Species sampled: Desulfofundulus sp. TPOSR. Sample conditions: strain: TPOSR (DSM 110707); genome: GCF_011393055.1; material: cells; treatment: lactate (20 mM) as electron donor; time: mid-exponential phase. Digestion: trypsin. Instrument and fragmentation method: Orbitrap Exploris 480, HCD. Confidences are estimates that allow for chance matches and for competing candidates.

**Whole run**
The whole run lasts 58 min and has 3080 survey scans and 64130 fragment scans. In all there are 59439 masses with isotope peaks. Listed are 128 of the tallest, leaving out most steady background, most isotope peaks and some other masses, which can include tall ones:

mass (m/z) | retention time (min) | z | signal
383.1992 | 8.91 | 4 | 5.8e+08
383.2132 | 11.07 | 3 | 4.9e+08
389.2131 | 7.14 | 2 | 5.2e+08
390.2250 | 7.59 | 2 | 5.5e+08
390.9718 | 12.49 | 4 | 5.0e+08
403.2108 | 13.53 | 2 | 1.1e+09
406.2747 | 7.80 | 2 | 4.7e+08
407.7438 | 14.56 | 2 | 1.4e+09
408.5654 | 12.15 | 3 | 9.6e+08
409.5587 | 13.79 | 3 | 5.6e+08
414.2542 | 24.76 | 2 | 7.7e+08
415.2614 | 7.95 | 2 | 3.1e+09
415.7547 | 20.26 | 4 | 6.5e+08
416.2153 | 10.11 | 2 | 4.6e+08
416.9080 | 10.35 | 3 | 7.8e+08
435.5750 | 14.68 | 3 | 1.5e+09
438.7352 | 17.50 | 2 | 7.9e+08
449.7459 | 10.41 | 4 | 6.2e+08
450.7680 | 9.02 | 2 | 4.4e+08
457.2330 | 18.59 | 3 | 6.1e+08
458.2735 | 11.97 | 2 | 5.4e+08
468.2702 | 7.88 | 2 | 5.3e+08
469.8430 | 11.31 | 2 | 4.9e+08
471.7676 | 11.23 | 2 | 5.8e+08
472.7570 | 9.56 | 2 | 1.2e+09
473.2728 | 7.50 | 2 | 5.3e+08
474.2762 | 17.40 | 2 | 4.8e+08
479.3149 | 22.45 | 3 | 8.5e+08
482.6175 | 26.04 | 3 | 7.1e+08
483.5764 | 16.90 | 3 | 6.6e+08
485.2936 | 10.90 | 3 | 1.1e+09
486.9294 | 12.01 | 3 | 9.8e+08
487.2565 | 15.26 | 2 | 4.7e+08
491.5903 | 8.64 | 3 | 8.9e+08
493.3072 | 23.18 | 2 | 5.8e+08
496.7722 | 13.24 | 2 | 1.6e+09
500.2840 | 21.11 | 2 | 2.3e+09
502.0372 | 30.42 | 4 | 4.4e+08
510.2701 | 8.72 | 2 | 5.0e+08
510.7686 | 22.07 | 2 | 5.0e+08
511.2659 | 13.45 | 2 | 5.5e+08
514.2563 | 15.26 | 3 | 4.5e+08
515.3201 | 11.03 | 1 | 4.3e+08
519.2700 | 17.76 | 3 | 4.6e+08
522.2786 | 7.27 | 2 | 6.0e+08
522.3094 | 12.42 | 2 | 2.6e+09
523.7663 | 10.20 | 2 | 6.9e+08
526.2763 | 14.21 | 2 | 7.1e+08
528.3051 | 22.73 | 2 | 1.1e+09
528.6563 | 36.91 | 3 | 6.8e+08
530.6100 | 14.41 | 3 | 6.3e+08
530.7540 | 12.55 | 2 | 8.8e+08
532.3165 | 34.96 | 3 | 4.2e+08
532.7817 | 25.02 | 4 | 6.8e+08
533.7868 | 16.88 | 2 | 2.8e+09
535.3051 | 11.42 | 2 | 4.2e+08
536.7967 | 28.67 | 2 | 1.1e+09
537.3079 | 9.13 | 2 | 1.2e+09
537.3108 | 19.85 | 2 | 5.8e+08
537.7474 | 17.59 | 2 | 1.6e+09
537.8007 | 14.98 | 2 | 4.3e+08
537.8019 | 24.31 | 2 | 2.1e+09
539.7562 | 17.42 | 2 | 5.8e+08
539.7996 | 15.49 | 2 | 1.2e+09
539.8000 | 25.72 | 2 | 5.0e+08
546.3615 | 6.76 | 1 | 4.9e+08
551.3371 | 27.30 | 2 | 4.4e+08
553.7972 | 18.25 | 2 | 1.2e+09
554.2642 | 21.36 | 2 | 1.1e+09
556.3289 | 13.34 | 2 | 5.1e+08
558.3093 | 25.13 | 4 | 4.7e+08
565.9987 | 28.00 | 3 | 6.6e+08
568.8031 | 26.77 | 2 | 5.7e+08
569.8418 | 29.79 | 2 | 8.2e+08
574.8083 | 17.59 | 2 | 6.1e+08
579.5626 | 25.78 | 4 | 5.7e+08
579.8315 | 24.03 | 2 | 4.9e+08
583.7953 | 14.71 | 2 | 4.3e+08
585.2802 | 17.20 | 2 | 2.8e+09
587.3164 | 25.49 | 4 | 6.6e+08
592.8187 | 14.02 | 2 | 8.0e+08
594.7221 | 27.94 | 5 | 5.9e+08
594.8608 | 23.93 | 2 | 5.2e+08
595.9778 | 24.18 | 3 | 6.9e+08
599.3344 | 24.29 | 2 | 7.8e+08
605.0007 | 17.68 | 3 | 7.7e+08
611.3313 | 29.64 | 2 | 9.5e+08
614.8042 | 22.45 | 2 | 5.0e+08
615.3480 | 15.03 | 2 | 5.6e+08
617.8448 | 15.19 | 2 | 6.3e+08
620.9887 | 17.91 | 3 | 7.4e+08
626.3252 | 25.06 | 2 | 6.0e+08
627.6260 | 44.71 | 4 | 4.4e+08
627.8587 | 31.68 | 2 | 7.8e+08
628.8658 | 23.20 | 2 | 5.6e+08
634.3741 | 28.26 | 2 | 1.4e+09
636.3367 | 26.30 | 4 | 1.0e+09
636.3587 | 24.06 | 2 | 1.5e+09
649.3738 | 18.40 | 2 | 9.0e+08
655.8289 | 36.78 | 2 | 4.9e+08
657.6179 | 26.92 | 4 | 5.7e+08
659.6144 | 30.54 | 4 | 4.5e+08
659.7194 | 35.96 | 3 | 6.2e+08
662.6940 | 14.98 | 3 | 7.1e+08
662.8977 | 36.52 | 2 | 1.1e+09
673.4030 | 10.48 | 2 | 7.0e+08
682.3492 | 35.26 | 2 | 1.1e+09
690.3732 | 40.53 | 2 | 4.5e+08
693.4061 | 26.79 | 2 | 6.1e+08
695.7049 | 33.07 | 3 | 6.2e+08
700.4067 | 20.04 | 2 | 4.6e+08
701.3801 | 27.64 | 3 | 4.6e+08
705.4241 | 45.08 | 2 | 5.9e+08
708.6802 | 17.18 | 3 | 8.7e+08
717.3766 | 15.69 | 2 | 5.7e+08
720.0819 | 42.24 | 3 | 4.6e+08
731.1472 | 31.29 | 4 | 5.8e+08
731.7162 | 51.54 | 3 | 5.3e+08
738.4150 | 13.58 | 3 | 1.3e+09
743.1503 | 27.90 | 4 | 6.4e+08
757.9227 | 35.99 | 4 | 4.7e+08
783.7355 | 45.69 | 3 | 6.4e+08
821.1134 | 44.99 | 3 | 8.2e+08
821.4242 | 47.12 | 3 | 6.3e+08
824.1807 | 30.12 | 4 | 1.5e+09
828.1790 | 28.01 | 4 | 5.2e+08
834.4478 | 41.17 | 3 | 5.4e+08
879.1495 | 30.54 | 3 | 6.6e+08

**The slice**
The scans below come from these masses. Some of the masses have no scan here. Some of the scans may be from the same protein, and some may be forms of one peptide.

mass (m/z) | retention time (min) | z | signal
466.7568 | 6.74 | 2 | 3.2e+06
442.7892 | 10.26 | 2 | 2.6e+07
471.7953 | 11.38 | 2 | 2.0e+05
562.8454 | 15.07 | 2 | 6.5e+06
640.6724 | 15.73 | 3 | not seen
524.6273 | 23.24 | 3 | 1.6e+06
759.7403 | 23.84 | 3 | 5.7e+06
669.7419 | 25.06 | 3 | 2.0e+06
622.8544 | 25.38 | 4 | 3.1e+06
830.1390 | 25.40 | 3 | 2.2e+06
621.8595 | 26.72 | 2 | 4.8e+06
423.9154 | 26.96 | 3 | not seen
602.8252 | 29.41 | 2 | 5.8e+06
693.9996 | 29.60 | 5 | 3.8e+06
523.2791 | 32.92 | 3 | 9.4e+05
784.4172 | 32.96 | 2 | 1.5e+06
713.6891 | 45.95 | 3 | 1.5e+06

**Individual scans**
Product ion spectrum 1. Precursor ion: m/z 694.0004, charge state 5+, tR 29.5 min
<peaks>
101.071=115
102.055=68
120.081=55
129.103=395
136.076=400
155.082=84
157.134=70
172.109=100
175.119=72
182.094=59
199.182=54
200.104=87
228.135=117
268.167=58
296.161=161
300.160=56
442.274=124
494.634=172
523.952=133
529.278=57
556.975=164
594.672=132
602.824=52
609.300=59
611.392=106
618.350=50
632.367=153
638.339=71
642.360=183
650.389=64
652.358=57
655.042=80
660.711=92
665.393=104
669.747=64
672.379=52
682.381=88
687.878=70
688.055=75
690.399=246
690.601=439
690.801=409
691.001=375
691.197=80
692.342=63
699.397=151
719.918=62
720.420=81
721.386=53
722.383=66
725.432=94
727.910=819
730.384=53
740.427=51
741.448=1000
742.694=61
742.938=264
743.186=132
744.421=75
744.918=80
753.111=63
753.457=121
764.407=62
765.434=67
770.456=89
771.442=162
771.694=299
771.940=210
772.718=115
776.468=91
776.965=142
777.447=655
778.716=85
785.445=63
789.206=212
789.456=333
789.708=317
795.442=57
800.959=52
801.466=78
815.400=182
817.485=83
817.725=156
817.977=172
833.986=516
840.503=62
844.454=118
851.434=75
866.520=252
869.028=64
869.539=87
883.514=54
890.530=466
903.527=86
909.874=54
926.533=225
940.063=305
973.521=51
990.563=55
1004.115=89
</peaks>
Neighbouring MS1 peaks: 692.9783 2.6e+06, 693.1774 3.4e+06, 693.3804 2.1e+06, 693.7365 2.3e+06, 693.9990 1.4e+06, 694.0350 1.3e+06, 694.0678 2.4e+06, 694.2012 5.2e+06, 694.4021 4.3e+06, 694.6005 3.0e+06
Call: QALADAGLEPKDIHKVILVGGSTRIPAVQEAIR
P(correct): 45%
Other possibilities: QALADAGLEPKDIHKVLLVGGSTRIPAVQEAIR [45%]
Leucine and isoleucine cannot be told apart here.
Labelled peaks for the leading candidate:
175.119 y(1)
883.514 y(8)
699.397 y(13)++
727.910 y(14)++
777.447 y(15)++
833.986 y(16)++
890.530 y(17)++
940.063 y(18)++
1004.115 y(19)++
669.747 y(19)+++
866.520 y(24)+++
200.104 b(2)
730.384 b(14)++
690.399 b(20)+++
300.160 y(5)-NH3++
182.094 b(2)-H2O
296.161 b(3)-NH3
609.300 b(7)-H2O
722.383 b(8)-H2O
851.434 b(9)-H2O
721.386 b(14)-H2O++
101.071 a(1)
172.109 a(2)
690.601 precursor-NH3^5
268.167 int. PAV
102.055 E immonium
690.801 precursor-NH3^5 M+1
691.001 precursor-NH3^5 M+2
691.197 precursor-NH3^5 M+3

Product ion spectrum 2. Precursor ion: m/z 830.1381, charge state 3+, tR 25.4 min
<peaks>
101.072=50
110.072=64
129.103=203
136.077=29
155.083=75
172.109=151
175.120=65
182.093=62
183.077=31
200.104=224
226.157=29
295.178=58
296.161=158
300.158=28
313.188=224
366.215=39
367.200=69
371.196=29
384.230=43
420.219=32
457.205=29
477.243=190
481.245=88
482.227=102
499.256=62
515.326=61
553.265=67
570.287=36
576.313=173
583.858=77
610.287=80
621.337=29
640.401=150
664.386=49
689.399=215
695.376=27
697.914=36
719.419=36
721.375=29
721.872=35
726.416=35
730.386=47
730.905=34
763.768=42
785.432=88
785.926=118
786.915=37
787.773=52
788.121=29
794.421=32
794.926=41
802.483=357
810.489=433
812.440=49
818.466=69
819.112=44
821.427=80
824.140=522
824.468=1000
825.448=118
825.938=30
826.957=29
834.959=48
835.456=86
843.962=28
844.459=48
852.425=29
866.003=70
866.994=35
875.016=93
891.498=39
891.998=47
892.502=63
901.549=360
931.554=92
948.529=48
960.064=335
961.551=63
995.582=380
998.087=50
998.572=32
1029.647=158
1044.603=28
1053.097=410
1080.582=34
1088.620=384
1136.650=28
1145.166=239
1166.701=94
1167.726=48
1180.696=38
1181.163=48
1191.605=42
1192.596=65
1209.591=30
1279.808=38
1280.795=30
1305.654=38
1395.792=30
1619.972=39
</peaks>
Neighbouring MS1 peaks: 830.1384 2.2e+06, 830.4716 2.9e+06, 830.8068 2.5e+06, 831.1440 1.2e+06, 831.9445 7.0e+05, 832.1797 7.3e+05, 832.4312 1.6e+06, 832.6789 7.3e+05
Call: QALADAGLEPKDIHKVILVGGSTR
P(correct): 50%
Other possibilities: QALADAGLEPKDIHKVLLVGGSTR [50%]
Leucine and isoleucine cannot be told apart here.
Labelled peaks for the leading candidate:
175.120 y(1)
420.219 y(4)
477.243 y(5)
576.313 y(6)
689.399 y(7)
802.483 y(8)
901.549 y(9)
1029.647 y(10)
515.326 y(10)++
1166.701 y(11)
583.858 y(11)++
1279.808 y(12)
640.401 y(12)++
697.914 y(13)++
1619.972 y(15)
810.489 y(15)++
875.016 y(16)++
931.554 y(17)++
960.064 y(18)++
995.582 y(19)++
1053.097 y(20)++
1088.620 y(21)++
1145.166 y(22)++
1180.696 y(23)++
200.104 b(2)
313.188 b(3)
384.230 b(4)
499.256 b(5)
570.287 b(6)
730.386 b(14)++
794.421 b(15)++
843.962 b(16)++
866.003 y(16)-H2O++
1044.603 y(20)-NH3++
1136.650 y(22)-NH3++
182.093 b(2)-H2O
183.077 b(2)-NH3
295.178 b(3)-H2O
296.161 b(3)-NH3
366.215 b(4)-H2O
367.200 b(4)-NH3
481.245 b(5)-H2O
482.227 b(5)-NH3
553.265 b(6)-NH3
610.287 b(7)-NH3
852.425 b(9)-NH3
1191.605 b(12)-H2O
1192.596 b(12)-NH3
1305.654 b(13)-NH3
721.375 b(14)-H2O++
721.872 b(14)-NH3++
785.432 b(15)-H2O++
785.926 b(15)-NH3++
834.959 b(16)-H2O++
835.456 b(16)-NH3++
891.498 b(17)-H2O++
891.998 b(17)-NH3++
948.529 b(18)-NH3++
998.087 b(19)-NH3++
101.072 a(1)
172.109 a(2)
824.140 precursor-H2O+++
824.468 precursor-NH3+++
226.157 int. PK
300.158 int. LAD
371.196 int. ALAD
110.072 H immonium
794.926 b(15)++ M+1
844.459 b(16)++ M+1
892.502 b(17)-NH3++ M+1

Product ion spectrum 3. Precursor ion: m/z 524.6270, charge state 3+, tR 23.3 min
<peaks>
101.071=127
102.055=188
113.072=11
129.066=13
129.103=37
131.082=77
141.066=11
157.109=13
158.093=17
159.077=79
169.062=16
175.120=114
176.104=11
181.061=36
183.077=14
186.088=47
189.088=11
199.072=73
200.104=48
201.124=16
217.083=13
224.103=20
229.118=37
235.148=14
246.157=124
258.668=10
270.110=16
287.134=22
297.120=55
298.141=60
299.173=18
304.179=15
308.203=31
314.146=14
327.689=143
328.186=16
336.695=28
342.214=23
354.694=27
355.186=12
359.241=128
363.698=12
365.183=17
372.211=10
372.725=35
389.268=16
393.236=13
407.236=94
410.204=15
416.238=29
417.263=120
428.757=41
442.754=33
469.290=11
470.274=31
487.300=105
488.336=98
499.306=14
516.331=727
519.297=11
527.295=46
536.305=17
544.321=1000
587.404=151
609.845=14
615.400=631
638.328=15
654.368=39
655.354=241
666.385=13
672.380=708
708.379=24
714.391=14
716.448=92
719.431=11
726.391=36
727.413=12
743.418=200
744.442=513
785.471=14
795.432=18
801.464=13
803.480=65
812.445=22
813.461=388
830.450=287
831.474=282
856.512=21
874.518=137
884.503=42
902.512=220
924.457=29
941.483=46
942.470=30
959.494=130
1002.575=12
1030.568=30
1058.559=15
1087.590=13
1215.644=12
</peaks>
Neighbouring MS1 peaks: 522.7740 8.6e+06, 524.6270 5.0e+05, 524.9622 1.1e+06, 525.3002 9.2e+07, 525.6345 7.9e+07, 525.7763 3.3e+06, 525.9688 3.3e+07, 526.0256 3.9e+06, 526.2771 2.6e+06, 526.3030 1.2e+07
Call: none found
Seems to contain ions of: IEHILHSISAQAVR [z=3] - y(1) 175.120, y(5) 544.321, b(6) 743.418, b(7) 830.450, y(8) 831.474, b(9) 1030.568

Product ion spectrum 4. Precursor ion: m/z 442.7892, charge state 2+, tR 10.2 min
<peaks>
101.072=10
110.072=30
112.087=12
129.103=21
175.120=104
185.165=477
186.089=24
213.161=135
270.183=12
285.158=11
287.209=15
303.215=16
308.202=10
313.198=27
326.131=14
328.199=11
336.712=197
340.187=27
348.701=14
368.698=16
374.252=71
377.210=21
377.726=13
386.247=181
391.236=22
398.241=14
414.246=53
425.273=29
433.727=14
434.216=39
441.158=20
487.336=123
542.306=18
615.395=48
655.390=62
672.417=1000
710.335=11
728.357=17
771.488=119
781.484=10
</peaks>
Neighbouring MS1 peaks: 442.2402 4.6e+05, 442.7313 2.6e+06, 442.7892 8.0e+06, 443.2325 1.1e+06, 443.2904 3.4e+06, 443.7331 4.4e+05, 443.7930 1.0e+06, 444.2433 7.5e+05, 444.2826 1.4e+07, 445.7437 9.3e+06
Call: LVGQLAKR
P(correct): 99%
Labelled peaks:
175.120 y(1)
303.215 y(2)
374.252 y(3)
487.336 y(4)
615.395 y(5)
308.202 y(5)++
672.417 y(6)
336.712 y(6)++
771.488 y(7)
386.247 y(7)++
213.161 b(2)
270.183 b(3)
398.241 b(4)
655.390 y(6)-NH3
328.199 y(6)-NH3++
185.165 a(2)
186.089 int. GQ
285.158 int. VGQ
101.072 Q immonium
112.087 R-NH3 immonium

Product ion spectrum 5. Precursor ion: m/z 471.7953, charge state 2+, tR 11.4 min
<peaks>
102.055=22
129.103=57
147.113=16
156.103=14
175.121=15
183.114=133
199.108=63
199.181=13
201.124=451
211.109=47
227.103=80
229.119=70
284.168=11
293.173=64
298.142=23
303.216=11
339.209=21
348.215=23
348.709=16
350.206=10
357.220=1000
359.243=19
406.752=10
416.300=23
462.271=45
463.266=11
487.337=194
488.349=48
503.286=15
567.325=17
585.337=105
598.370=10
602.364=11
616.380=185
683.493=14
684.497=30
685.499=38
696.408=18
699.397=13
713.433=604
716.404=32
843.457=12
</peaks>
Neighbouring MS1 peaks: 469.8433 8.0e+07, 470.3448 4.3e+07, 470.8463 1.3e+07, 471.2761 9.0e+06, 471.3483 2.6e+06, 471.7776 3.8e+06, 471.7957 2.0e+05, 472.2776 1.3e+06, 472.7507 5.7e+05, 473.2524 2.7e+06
Call: none found

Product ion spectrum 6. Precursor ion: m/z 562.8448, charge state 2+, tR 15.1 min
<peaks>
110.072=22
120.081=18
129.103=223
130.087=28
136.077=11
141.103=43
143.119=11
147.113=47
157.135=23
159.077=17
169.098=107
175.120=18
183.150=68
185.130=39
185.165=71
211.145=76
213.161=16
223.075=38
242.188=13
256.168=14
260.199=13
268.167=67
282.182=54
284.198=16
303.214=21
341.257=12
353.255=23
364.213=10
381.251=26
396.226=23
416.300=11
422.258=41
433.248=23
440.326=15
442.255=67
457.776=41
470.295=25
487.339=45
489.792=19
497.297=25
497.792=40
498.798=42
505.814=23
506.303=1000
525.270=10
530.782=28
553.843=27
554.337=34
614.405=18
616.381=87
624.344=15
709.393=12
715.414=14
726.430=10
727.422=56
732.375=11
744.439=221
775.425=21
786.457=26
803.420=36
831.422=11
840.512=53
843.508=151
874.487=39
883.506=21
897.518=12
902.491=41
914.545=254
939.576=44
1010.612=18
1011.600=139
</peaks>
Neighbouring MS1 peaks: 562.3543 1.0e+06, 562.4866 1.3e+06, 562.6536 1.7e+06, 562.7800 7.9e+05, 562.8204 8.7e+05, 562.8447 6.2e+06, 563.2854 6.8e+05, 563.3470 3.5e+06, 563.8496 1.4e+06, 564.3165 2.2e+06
Call: IPAVQEAIRK
P(correct): 99%
Labelled peaks:
147.113 y(1)
303.214 y(2)
416.300 y(3)
487.339 y(4)
616.381 y(5)
744.439 y(6)
843.508 y(7)
422.258 y(7)++
914.545 y(8)
457.776 y(8)++
1011.600 y(9)
506.303 y(9)++
211.145 b(2)
282.182 b(3)
381.251 b(4)
709.393 b(7)
489.792 b(9)++
129.103 y(1)-H2O
130.087 y(1)-NH3
726.430 y(6)-H2O
364.213 y(6)-NH3++
897.518 y(8)-NH3
497.297 y(9)-H2O++
497.792 y(9)-NH3++
183.150 a(2)
353.255 a(4)
553.843 precursor-H2O++
554.337 precursor-NH3++
141.103 int. PA-CO
169.098 int. PA
268.167 int. PAV
396.226 int. PAVQ
525.270 int. PAVQE
Looks chimeric with: IAVIGRPNVGK [z=2] - b(2) 185.130, b(3) 284.198, y(7) 727.422, y(8) 840.512, y(9) 939.576, y(10) 1010.612

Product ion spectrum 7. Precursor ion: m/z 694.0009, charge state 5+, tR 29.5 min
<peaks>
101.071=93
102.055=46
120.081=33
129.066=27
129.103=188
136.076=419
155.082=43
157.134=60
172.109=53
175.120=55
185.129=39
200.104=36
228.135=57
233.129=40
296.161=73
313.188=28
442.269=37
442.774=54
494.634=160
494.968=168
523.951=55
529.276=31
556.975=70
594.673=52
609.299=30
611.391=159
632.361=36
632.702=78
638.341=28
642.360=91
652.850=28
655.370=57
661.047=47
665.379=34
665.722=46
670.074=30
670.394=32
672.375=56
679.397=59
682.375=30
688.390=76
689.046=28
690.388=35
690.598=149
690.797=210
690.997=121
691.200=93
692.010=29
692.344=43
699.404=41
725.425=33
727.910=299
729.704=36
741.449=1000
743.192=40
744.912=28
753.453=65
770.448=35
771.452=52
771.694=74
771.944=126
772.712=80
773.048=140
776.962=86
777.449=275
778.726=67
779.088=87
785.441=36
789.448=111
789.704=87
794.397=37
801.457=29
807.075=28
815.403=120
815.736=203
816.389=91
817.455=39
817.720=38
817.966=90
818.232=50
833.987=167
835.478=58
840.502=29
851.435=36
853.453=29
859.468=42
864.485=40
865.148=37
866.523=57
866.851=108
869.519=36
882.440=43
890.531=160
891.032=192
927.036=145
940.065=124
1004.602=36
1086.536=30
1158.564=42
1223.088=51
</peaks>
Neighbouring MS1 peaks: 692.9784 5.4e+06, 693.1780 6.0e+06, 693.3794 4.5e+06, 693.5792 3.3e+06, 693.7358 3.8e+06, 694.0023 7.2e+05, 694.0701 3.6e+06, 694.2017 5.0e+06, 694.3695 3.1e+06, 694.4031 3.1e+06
Call: QALADAGLEPKDIHKVILVGGSTRIPAVQEAIR
P(correct): 45%
Other possibilities: QALADAGLEPKDIHKVLLVGGSTRIPAVQEAIR [45%]
Leucine and isoleucine cannot be told apart here.
Labelled peaks for the leading candidate:
175.120 y(1)
699.404 y(13)++
727.910 y(14)++
777.449 y(15)++
833.987 y(16)++
890.531 y(17)++
940.065 y(18)++
866.523 y(24)+++
200.104 b(2)
313.188 b(3)
296.161 b(3)-NH3
609.299 b(7)-H2O
851.435 b(9)-H2O
652.850 b(13)-H2O++
101.071 a(1)
172.109 a(2)
690.598 precursor-NH3^5
102.055 E immonium
690.797 precursor-NH3^5 M+1
690.997 precursor-NH3^5 M+2
691.200 precursor-NH3^5 M+3
866.851 y(24)+++ M+1
891.032 y(17)++ M+1

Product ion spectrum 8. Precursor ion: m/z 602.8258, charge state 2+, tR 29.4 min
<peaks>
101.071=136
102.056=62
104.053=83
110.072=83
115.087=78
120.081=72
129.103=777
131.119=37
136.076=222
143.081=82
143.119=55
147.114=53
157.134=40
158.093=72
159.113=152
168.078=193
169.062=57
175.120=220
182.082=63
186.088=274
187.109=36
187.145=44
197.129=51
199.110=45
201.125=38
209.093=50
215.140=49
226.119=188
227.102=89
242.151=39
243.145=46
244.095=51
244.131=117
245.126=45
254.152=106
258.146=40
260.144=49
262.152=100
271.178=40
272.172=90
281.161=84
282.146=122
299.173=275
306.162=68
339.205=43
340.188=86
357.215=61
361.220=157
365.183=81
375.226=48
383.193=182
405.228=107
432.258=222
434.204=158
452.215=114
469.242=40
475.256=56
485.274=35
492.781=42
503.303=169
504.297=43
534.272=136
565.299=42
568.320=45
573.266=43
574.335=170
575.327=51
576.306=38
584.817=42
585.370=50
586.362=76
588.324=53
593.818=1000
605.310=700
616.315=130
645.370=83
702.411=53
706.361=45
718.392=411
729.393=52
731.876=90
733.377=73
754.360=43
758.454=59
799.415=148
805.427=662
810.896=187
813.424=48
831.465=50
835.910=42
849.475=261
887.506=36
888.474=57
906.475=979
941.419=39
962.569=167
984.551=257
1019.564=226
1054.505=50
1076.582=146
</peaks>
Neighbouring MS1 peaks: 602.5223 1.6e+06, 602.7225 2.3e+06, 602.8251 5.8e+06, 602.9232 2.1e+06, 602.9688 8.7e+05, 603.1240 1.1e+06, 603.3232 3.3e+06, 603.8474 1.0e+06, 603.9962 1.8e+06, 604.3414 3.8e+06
Call: QGITSIAEVMR
P(correct): 99%
Labelled peaks:
175.120 y(1)
306.162 y(2)
405.228 y(3)
534.272 y(4)
605.310 y(5)
718.392 y(6)
805.427 y(7)
906.475 y(8)
1019.564 y(9)
1076.582 y(10)
186.088 b(2)
299.173 b(3)
168.078 b(2)-H2O
169.062 b(2)-NH3
281.161 b(3)-H2O
282.146 b(3)-NH3
383.193 b(4)-NH3
469.242 b(5)-H2O
101.071 a(1)
158.093 a(2)
271.178 a(3)
593.818 precursor-H2O++
187.145 int. IT-CO
197.129 int. IT-H2O
201.125 int. SI
215.140 int. IT
102.056 E immonium
104.053 M immonium
Looks chimeric with: DKIFDLVVEK [z=2] - y(1) 147.114, b(2) 244.131, b(3) 357.215, y(3) 375.226, y(6) 702.411, b(7) 831.465, y(7) 849.475

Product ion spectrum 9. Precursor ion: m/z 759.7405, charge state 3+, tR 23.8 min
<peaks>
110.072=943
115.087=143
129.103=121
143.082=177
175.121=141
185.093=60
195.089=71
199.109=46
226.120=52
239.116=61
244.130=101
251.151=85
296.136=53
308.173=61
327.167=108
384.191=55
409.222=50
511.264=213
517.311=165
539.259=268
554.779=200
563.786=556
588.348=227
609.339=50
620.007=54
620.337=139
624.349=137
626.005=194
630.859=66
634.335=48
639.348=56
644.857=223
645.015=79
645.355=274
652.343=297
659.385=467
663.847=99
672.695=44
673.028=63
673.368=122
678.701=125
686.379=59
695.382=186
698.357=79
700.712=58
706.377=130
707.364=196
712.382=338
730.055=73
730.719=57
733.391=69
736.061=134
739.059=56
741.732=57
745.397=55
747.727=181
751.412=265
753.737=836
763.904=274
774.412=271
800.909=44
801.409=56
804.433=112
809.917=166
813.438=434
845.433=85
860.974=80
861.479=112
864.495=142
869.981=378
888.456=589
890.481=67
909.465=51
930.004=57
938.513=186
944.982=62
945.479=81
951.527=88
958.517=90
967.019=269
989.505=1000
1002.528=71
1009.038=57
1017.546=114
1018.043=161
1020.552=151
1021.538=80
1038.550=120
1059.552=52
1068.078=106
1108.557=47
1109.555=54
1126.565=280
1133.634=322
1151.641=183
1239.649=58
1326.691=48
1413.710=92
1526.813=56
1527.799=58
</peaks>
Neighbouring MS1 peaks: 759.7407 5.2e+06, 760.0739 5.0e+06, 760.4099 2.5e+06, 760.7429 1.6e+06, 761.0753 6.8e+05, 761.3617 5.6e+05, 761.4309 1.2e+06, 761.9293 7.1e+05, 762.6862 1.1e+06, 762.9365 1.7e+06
Call: AATTGHLVLSSLHTNDAAGALTR
P(correct): 99%
Labelled peaks:
175.121 y(1)
517.311 y(5)
588.348 y(6)
659.385 y(7)
774.412 y(8)
888.456 y(9)
989.505 y(10)
1126.565 y(11)
563.786 y(11)++
1239.649 y(12)
1326.691 y(13)
663.847 y(13)++
1413.710 y(14)
707.364 y(14)++
763.904 y(15)++
813.438 y(16)++
869.981 y(17)++
938.513 y(18)++
967.019 y(19)++
1017.546 y(20)++
678.701 y(20)+++
1068.078 y(21)++
712.382 y(21)+++
736.061 y(22)+++
143.082 b(2)
244.130 b(3)
539.259 b(6)
652.343 b(7)
751.412 b(8)
864.495 b(9)
951.527 b(10)
1151.641 b(12)
644.857 b(13)++
695.382 b(14)++
809.917 b(16)++
845.433 b(17)++
909.465 b(19)++
944.982 b(20)++
1108.557 y(11)-H2O
554.779 y(11)-H2O++
698.357 y(14)-H2O++
804.433 y(16)-H2O++
860.974 y(17)-H2O++
930.004 y(18)-NH3++
1009.038 y(20)-NH3++
1059.552 y(21)-NH3++
226.120 b(3)-H2O
327.167 b(4)-H2O
384.191 b(5)-H2O
634.335 b(7)-H2O
1020.552 b(11)-H2O
1133.634 b(12)-H2O
686.379 b(14)-H2O++
800.909 b(16)-H2O++
801.409 b(16)-NH3++
115.087 a(2)
511.264 a(6)
624.349 a(7)
753.737 precursor-H2O+++
195.089 int. GH
239.116 int. HT
251.151 int. HL
296.136 int. TGH
308.173 int. GHL
409.222 int. TGHL
110.072 H immonium
645.355 b(13)++ M+1
861.479 y(17)-H2O++ M+1
945.479 b(20)++ M+1
1018.043 y(20)++ M+1
1109.555 y(11)-H2O M+1

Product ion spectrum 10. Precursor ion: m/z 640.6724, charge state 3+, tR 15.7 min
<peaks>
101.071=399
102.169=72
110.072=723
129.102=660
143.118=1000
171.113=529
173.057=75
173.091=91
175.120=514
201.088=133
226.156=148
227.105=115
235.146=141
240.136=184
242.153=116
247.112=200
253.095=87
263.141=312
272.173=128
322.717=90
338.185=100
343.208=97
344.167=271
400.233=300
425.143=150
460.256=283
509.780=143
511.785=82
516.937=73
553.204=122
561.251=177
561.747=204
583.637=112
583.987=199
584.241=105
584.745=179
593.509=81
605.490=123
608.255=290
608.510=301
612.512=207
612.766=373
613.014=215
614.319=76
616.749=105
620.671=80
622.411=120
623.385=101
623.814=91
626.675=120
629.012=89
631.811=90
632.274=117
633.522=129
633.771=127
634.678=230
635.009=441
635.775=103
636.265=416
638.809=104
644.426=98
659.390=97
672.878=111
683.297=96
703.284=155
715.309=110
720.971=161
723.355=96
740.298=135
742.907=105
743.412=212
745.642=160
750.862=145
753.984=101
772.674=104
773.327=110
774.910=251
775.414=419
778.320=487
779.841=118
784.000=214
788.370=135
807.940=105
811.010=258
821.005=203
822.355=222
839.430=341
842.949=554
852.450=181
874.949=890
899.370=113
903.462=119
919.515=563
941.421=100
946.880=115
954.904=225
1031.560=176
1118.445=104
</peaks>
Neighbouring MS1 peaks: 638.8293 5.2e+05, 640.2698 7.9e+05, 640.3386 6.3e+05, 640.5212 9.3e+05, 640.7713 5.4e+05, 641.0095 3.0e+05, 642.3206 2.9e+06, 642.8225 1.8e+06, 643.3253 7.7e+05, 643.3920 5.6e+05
Call: AVAEGM[+15.9949]VTLKEDGIDKAR at M+1
P(correct): 80%
Labelled peaks:
175.120 y(1)
659.390 y(6)
903.462 y(8)
1031.560 y(9)
672.878 y(12)++
774.910 y(14)++
839.430 y(15)++
874.949 y(16)++
583.637 y(16)+++
171.113 b(2)
242.153 b(3)
742.907 y(14)-CH4SO++
842.949 y(16)-CH4SO++
143.118 a(2)
743.412 y(14)-CH4SO++ M+1
775.414 y(14)++ M+1

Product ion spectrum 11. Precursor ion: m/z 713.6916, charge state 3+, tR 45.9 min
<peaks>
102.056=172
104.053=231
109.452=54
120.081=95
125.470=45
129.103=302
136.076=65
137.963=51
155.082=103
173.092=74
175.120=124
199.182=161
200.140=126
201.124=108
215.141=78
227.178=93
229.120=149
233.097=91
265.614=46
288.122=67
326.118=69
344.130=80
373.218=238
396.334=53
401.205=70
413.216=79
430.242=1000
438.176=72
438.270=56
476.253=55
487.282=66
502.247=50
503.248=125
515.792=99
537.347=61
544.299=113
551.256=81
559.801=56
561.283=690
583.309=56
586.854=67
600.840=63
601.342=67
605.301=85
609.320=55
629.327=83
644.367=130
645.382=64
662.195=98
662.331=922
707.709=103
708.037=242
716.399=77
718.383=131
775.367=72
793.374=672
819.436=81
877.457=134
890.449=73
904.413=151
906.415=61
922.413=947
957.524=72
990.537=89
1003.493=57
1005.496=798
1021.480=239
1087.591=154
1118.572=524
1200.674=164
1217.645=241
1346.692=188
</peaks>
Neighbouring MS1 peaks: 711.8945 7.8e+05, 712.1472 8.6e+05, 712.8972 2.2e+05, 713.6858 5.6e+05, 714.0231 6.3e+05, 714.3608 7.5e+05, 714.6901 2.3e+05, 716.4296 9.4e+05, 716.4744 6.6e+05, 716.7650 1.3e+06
Call: AKFEELTADLVEMTMGPTR
P(correct): 99%
Labelled peaks:
175.120 y(1)
373.218 y(3)
430.242 y(4)
561.283 y(5)
662.331 y(6)
793.374 y(7)
922.413 y(8)
1021.480 y(9)
200.140 b(2)
476.253 b(4)
605.301 b(5)
718.383 b(6)
819.436 b(7)
890.449 b(8)
1005.496 b(9)
503.248 b(9)++
1118.572 b(10)
559.801 b(10)++
1217.645 b(11)
609.320 b(11)++
1346.692 b(12)
413.216 y(4)-NH3
775.367 y(7)-H2O
904.413 y(8)-H2O
502.247 y(9)-H2O++
401.205 b(7)-H2O++
155.082 int. GP
173.092 int. TA
201.124 int. DL-CO
215.141 int. LT
229.120 int. DL
233.097 int. MT
288.122 int. TAD
102.056 E immonium
104.053 M immonium
120.081 F immonium

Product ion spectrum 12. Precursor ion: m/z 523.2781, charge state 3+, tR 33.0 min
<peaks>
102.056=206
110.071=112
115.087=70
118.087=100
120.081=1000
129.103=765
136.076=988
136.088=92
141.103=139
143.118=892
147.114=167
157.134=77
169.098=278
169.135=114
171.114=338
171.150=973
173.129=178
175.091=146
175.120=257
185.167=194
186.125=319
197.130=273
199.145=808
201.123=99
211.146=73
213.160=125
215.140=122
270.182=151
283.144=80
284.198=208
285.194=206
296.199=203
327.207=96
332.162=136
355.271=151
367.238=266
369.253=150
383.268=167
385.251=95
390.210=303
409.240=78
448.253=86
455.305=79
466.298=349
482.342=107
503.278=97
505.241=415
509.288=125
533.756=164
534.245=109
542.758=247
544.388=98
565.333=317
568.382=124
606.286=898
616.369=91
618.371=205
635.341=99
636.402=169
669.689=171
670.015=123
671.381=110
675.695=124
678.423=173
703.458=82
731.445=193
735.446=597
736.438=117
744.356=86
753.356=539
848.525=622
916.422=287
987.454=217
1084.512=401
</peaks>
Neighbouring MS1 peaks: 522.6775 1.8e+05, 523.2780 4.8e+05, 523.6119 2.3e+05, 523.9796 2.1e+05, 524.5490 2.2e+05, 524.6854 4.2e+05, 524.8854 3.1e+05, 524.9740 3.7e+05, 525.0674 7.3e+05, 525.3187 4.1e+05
Call: AVITVPAYFTDSQR
P(correct): 99%
Labelled peaks:
175.120 y(1)
390.210 y(3)
505.241 y(4)
606.286 y(5)
753.356 y(6)
916.422 y(7)
987.454 y(8)
1084.512 y(9)
542.758 y(9)++
171.114 b(2)
284.198 b(3)
385.251 b(4)
533.756 y(9)-H2O++
534.245 y(9)-NH3++
367.238 b(4)-H2O
466.298 b(5)-H2O
143.118 a(2)
141.103 int. PA-CO
169.098 int. PA
169.135 int. VP-CO
173.129 int. TV-CO
185.167 int. VI-CO
197.130 int. VP
201.123 int. TV
213.160 int. VI
215.140 int. IT
332.162 int. PAY
120.081 F immonium
136.076 Y immonium

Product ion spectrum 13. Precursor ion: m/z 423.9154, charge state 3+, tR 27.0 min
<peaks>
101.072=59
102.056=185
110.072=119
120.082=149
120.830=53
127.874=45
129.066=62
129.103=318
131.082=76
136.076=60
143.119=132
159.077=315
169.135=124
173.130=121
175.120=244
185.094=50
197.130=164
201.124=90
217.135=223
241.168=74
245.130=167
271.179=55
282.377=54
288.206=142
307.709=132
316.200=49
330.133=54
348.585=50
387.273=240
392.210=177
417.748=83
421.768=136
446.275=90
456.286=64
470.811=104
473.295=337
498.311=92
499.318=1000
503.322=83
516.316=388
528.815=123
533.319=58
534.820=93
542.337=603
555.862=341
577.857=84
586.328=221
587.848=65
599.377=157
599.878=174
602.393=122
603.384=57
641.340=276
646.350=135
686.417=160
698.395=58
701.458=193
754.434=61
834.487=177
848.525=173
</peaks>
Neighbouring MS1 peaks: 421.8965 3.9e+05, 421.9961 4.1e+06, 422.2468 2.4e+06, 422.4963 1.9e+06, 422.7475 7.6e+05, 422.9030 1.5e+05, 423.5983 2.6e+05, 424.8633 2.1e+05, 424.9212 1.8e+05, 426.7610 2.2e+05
Call: DAGRIAGLEVLR
P(correct): 99%
Labelled peaks:
175.120 y(1)
288.206 y(2)
387.273 y(3)
516.316 y(4)
686.417 y(6)
542.337 y(10)++
577.857 y(11)++
641.340 b(7)
754.434 b(8)
271.179 y(2)-NH3
498.311 y(4)-H2O
159.077 a(2)
102.056 E immonium

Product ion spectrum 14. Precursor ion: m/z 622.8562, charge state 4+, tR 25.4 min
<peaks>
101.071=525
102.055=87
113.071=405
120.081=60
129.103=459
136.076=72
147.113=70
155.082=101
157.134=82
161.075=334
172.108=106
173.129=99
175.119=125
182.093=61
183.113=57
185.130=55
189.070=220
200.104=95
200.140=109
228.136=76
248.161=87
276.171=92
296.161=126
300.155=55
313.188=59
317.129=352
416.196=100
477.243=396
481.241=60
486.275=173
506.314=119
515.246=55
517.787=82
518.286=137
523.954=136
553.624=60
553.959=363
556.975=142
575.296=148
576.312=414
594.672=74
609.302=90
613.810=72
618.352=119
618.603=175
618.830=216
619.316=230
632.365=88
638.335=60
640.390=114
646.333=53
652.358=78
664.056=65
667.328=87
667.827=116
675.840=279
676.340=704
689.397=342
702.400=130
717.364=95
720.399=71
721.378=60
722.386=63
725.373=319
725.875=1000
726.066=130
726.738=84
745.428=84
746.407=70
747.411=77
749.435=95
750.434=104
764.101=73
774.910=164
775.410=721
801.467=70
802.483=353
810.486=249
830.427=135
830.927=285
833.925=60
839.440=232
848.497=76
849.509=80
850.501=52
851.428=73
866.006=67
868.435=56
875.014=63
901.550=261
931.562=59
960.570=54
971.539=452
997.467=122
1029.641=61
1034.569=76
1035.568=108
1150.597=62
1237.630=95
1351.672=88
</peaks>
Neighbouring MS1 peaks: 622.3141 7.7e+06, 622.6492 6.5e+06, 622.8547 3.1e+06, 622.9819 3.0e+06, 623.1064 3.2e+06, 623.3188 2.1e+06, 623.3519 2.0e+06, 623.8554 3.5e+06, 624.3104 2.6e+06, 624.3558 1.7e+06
Call: QALADAGLEPKDIHKVILVGGSTR
P(correct): 50%
Other possibilities: QALADAGLEPKDIHKVLLVGGSTR [50%]
Leucine and isoleucine cannot be told apart here.
Labelled peaks for the leading candidate:
175.119 y(1)
276.171 y(2)
477.243 y(5)
576.312 y(6)
689.397 y(7)
802.483 y(8)
901.550 y(9)
1029.641 y(10)
810.486 y(15)++
875.014 y(16)++
664.056 y(19)+++
702.400 y(20)+++
200.104 b(2)
313.188 b(3)
866.006 y(16)-H2O++
182.093 b(2)-H2O
296.161 b(3)-NH3
481.241 b(5)-H2O
609.302 b(7)-H2O
722.386 b(8)-H2O
851.428 b(9)-H2O
721.378 b(14)-H2O++
101.071 a(1)
172.108 a(2)
618.352 precursor-H2O++++
618.603 precursor-NH3++++
300.155 int. LAD
102.055 E immonium

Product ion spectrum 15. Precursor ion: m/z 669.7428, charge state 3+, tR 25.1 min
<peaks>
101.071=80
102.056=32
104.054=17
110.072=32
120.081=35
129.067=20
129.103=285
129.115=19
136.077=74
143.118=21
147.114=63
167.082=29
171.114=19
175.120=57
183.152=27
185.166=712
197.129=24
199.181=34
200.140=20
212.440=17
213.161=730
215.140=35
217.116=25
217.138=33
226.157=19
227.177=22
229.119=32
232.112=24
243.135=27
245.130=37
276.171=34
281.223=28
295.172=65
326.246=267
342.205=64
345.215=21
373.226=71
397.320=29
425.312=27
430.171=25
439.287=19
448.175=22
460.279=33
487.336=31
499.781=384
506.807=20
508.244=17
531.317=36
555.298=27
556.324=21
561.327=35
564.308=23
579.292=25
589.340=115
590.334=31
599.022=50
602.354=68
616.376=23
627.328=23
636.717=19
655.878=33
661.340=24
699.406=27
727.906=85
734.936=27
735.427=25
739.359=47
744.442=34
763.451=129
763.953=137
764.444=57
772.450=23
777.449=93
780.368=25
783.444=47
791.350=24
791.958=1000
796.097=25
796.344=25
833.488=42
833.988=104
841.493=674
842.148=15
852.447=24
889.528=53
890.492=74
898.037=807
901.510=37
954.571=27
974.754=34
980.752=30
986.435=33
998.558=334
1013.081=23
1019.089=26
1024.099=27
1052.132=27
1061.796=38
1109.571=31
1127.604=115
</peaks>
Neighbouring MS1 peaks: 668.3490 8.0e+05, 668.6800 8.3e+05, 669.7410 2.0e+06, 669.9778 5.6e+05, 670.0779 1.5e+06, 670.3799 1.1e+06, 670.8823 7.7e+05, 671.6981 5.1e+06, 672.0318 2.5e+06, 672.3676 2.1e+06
Call: VILVGGSTRIPAVQEAIRK
P(correct): 50%
Other possibilities: VLLVGGSTRIPAVQEAIRK [50%]
Leucine and isoleucine cannot be told apart here.
Labelled peaks for the leading candidate:
147.114 y(1)
487.336 y(4)
616.376 y(5)
744.442 y(6)
734.936 y(13)++
763.451 y(14)++
791.958 y(15)++
841.493 y(16)++
561.327 y(16)+++
898.037 y(17)++
599.022 y(17)+++
954.571 y(18)++
636.717 y(18)+++
213.161 b(2)
326.246 b(3)
425.312 b(4)
129.103 y(1)-H2O
200.140 y(3)-NH3++
783.444 y(15)-NH3++
889.528 y(17)-NH3++
185.166 a(2)
397.320 a(4)
143.118 int. AV-CO
171.114 int. AV
199.181 int. IL-CO
227.177 int. IL
101.071 Q immonium
102.056 E immonium
129.115 R immonium
763.953 y(14)++ M+1

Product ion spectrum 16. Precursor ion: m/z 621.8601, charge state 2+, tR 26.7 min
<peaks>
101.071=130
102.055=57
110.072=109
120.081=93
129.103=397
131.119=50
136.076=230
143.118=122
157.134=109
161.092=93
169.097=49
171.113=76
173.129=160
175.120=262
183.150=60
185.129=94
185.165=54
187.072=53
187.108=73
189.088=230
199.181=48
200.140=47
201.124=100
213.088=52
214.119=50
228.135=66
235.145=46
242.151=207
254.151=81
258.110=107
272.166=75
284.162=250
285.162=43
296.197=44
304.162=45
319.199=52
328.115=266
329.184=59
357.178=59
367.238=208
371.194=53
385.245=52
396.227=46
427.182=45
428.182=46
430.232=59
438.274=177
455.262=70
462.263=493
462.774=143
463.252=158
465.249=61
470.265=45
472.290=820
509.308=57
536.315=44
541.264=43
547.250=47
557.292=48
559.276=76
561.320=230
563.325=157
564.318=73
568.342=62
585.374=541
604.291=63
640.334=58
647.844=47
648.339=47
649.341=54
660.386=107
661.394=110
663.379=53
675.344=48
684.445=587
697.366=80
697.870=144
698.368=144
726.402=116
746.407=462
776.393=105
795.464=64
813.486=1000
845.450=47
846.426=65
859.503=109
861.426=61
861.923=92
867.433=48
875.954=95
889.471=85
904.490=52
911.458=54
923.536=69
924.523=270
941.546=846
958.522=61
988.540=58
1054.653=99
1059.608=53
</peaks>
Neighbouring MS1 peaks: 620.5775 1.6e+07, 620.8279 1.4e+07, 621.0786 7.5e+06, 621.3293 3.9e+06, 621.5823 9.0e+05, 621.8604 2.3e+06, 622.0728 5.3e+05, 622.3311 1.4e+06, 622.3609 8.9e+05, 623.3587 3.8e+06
Call: TSIQEVLPVTR
P(correct): 99%
Labelled peaks:
175.120 y(1)
472.290 y(4)
585.374 y(5)
684.445 y(6)
813.486 y(7)
941.546 y(8)
189.088 b(2)
430.232 b(4)
559.276 b(5)
455.262 y(4)-NH3
568.342 y(5)-NH3
923.536 y(8)-H2O
924.523 y(8)-NH3
284.162 b(3)-H2O
541.264 b(5)-H2O
640.334 b(6)-H2O
161.092 a(2)
173.129 int. SI-CO
201.124 int. SI
242.151 int. IQ
258.110 int. QE
329.184 int. SIQ
357.178 int. QEV
371.194 int. IQE
470.265 int. IQEV
101.071 Q immonium
102.055 E immonium

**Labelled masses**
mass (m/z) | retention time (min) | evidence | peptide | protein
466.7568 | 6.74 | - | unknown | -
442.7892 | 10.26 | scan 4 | LVGQLAKR | dnaK
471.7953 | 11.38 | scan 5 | unknown | -
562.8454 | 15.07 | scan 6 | IPAVQEAIRK | dnaK
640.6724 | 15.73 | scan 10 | AVAEGM[+15.9949]VTLKEDGIDKAR at M+1 (uncertain) | Type II secretion system protein E (GspE) (A0A1M6GFN5), if the peptide is right
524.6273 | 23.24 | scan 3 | unknown | -
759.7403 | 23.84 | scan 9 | AATTGHLVLSSLHTNDAAGALTR | Type II secretion system protein E (GspE) (A0A1M6GFN5)
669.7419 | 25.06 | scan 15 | VILVGGSTRIPAVQEAIRK (I or L uncertain) | dnaK
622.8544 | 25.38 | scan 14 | QALADAGLEPKDIHKVILVGGSTR (I or L uncertain) | dnaK
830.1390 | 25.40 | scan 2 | QALADAGLEPKDIHKVILVGGSTR (I or L uncertain) | dnaK
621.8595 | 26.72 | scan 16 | TSIQEVLPVTR | Type II secretion system protein E (GspE) (A0A1M6GFN5)
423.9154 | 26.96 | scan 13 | DAGRIAGLEVLR | dnaK
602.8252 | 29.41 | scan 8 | QGITSIAEVMR | Type II secretion system protein E (GspE) (A0A1M6GFN5)
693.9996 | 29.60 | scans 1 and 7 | QALADAGLEPKDIHKVILVGGSTRIPAVQEAIR (I or L uncertain) | dnaK
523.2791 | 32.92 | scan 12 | AVITVPAYFTDSQR | dnaK
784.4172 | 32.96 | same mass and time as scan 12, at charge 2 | AVITVPAYFTDSQR | dnaK
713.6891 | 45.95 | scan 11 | AKFEELTADLVEMTMGPTR | dnaK

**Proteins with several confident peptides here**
- Scans 1, 2, 4, 6, 7, 11, 12, 13, 14 and 15: 8 peptides of Chaperone protein DnaK (dnaK, A0A1M6AB49, Desulfofundulus thermosubterraneus). These scans cover residues 49-56, 114-127, 132-143 and 274-326 of its 608 residues.
- Scans 8, 9 and 16: 3 peptides of Type II secretion system protein E (GspE) (SAMN02745219_01718, A0A1M6GFN5, Desulfofundulus thermosubterraneus). These scans cover residues 405-427, 502-512 and 549-559 of its 565 residues. Scan 10 may belong here too.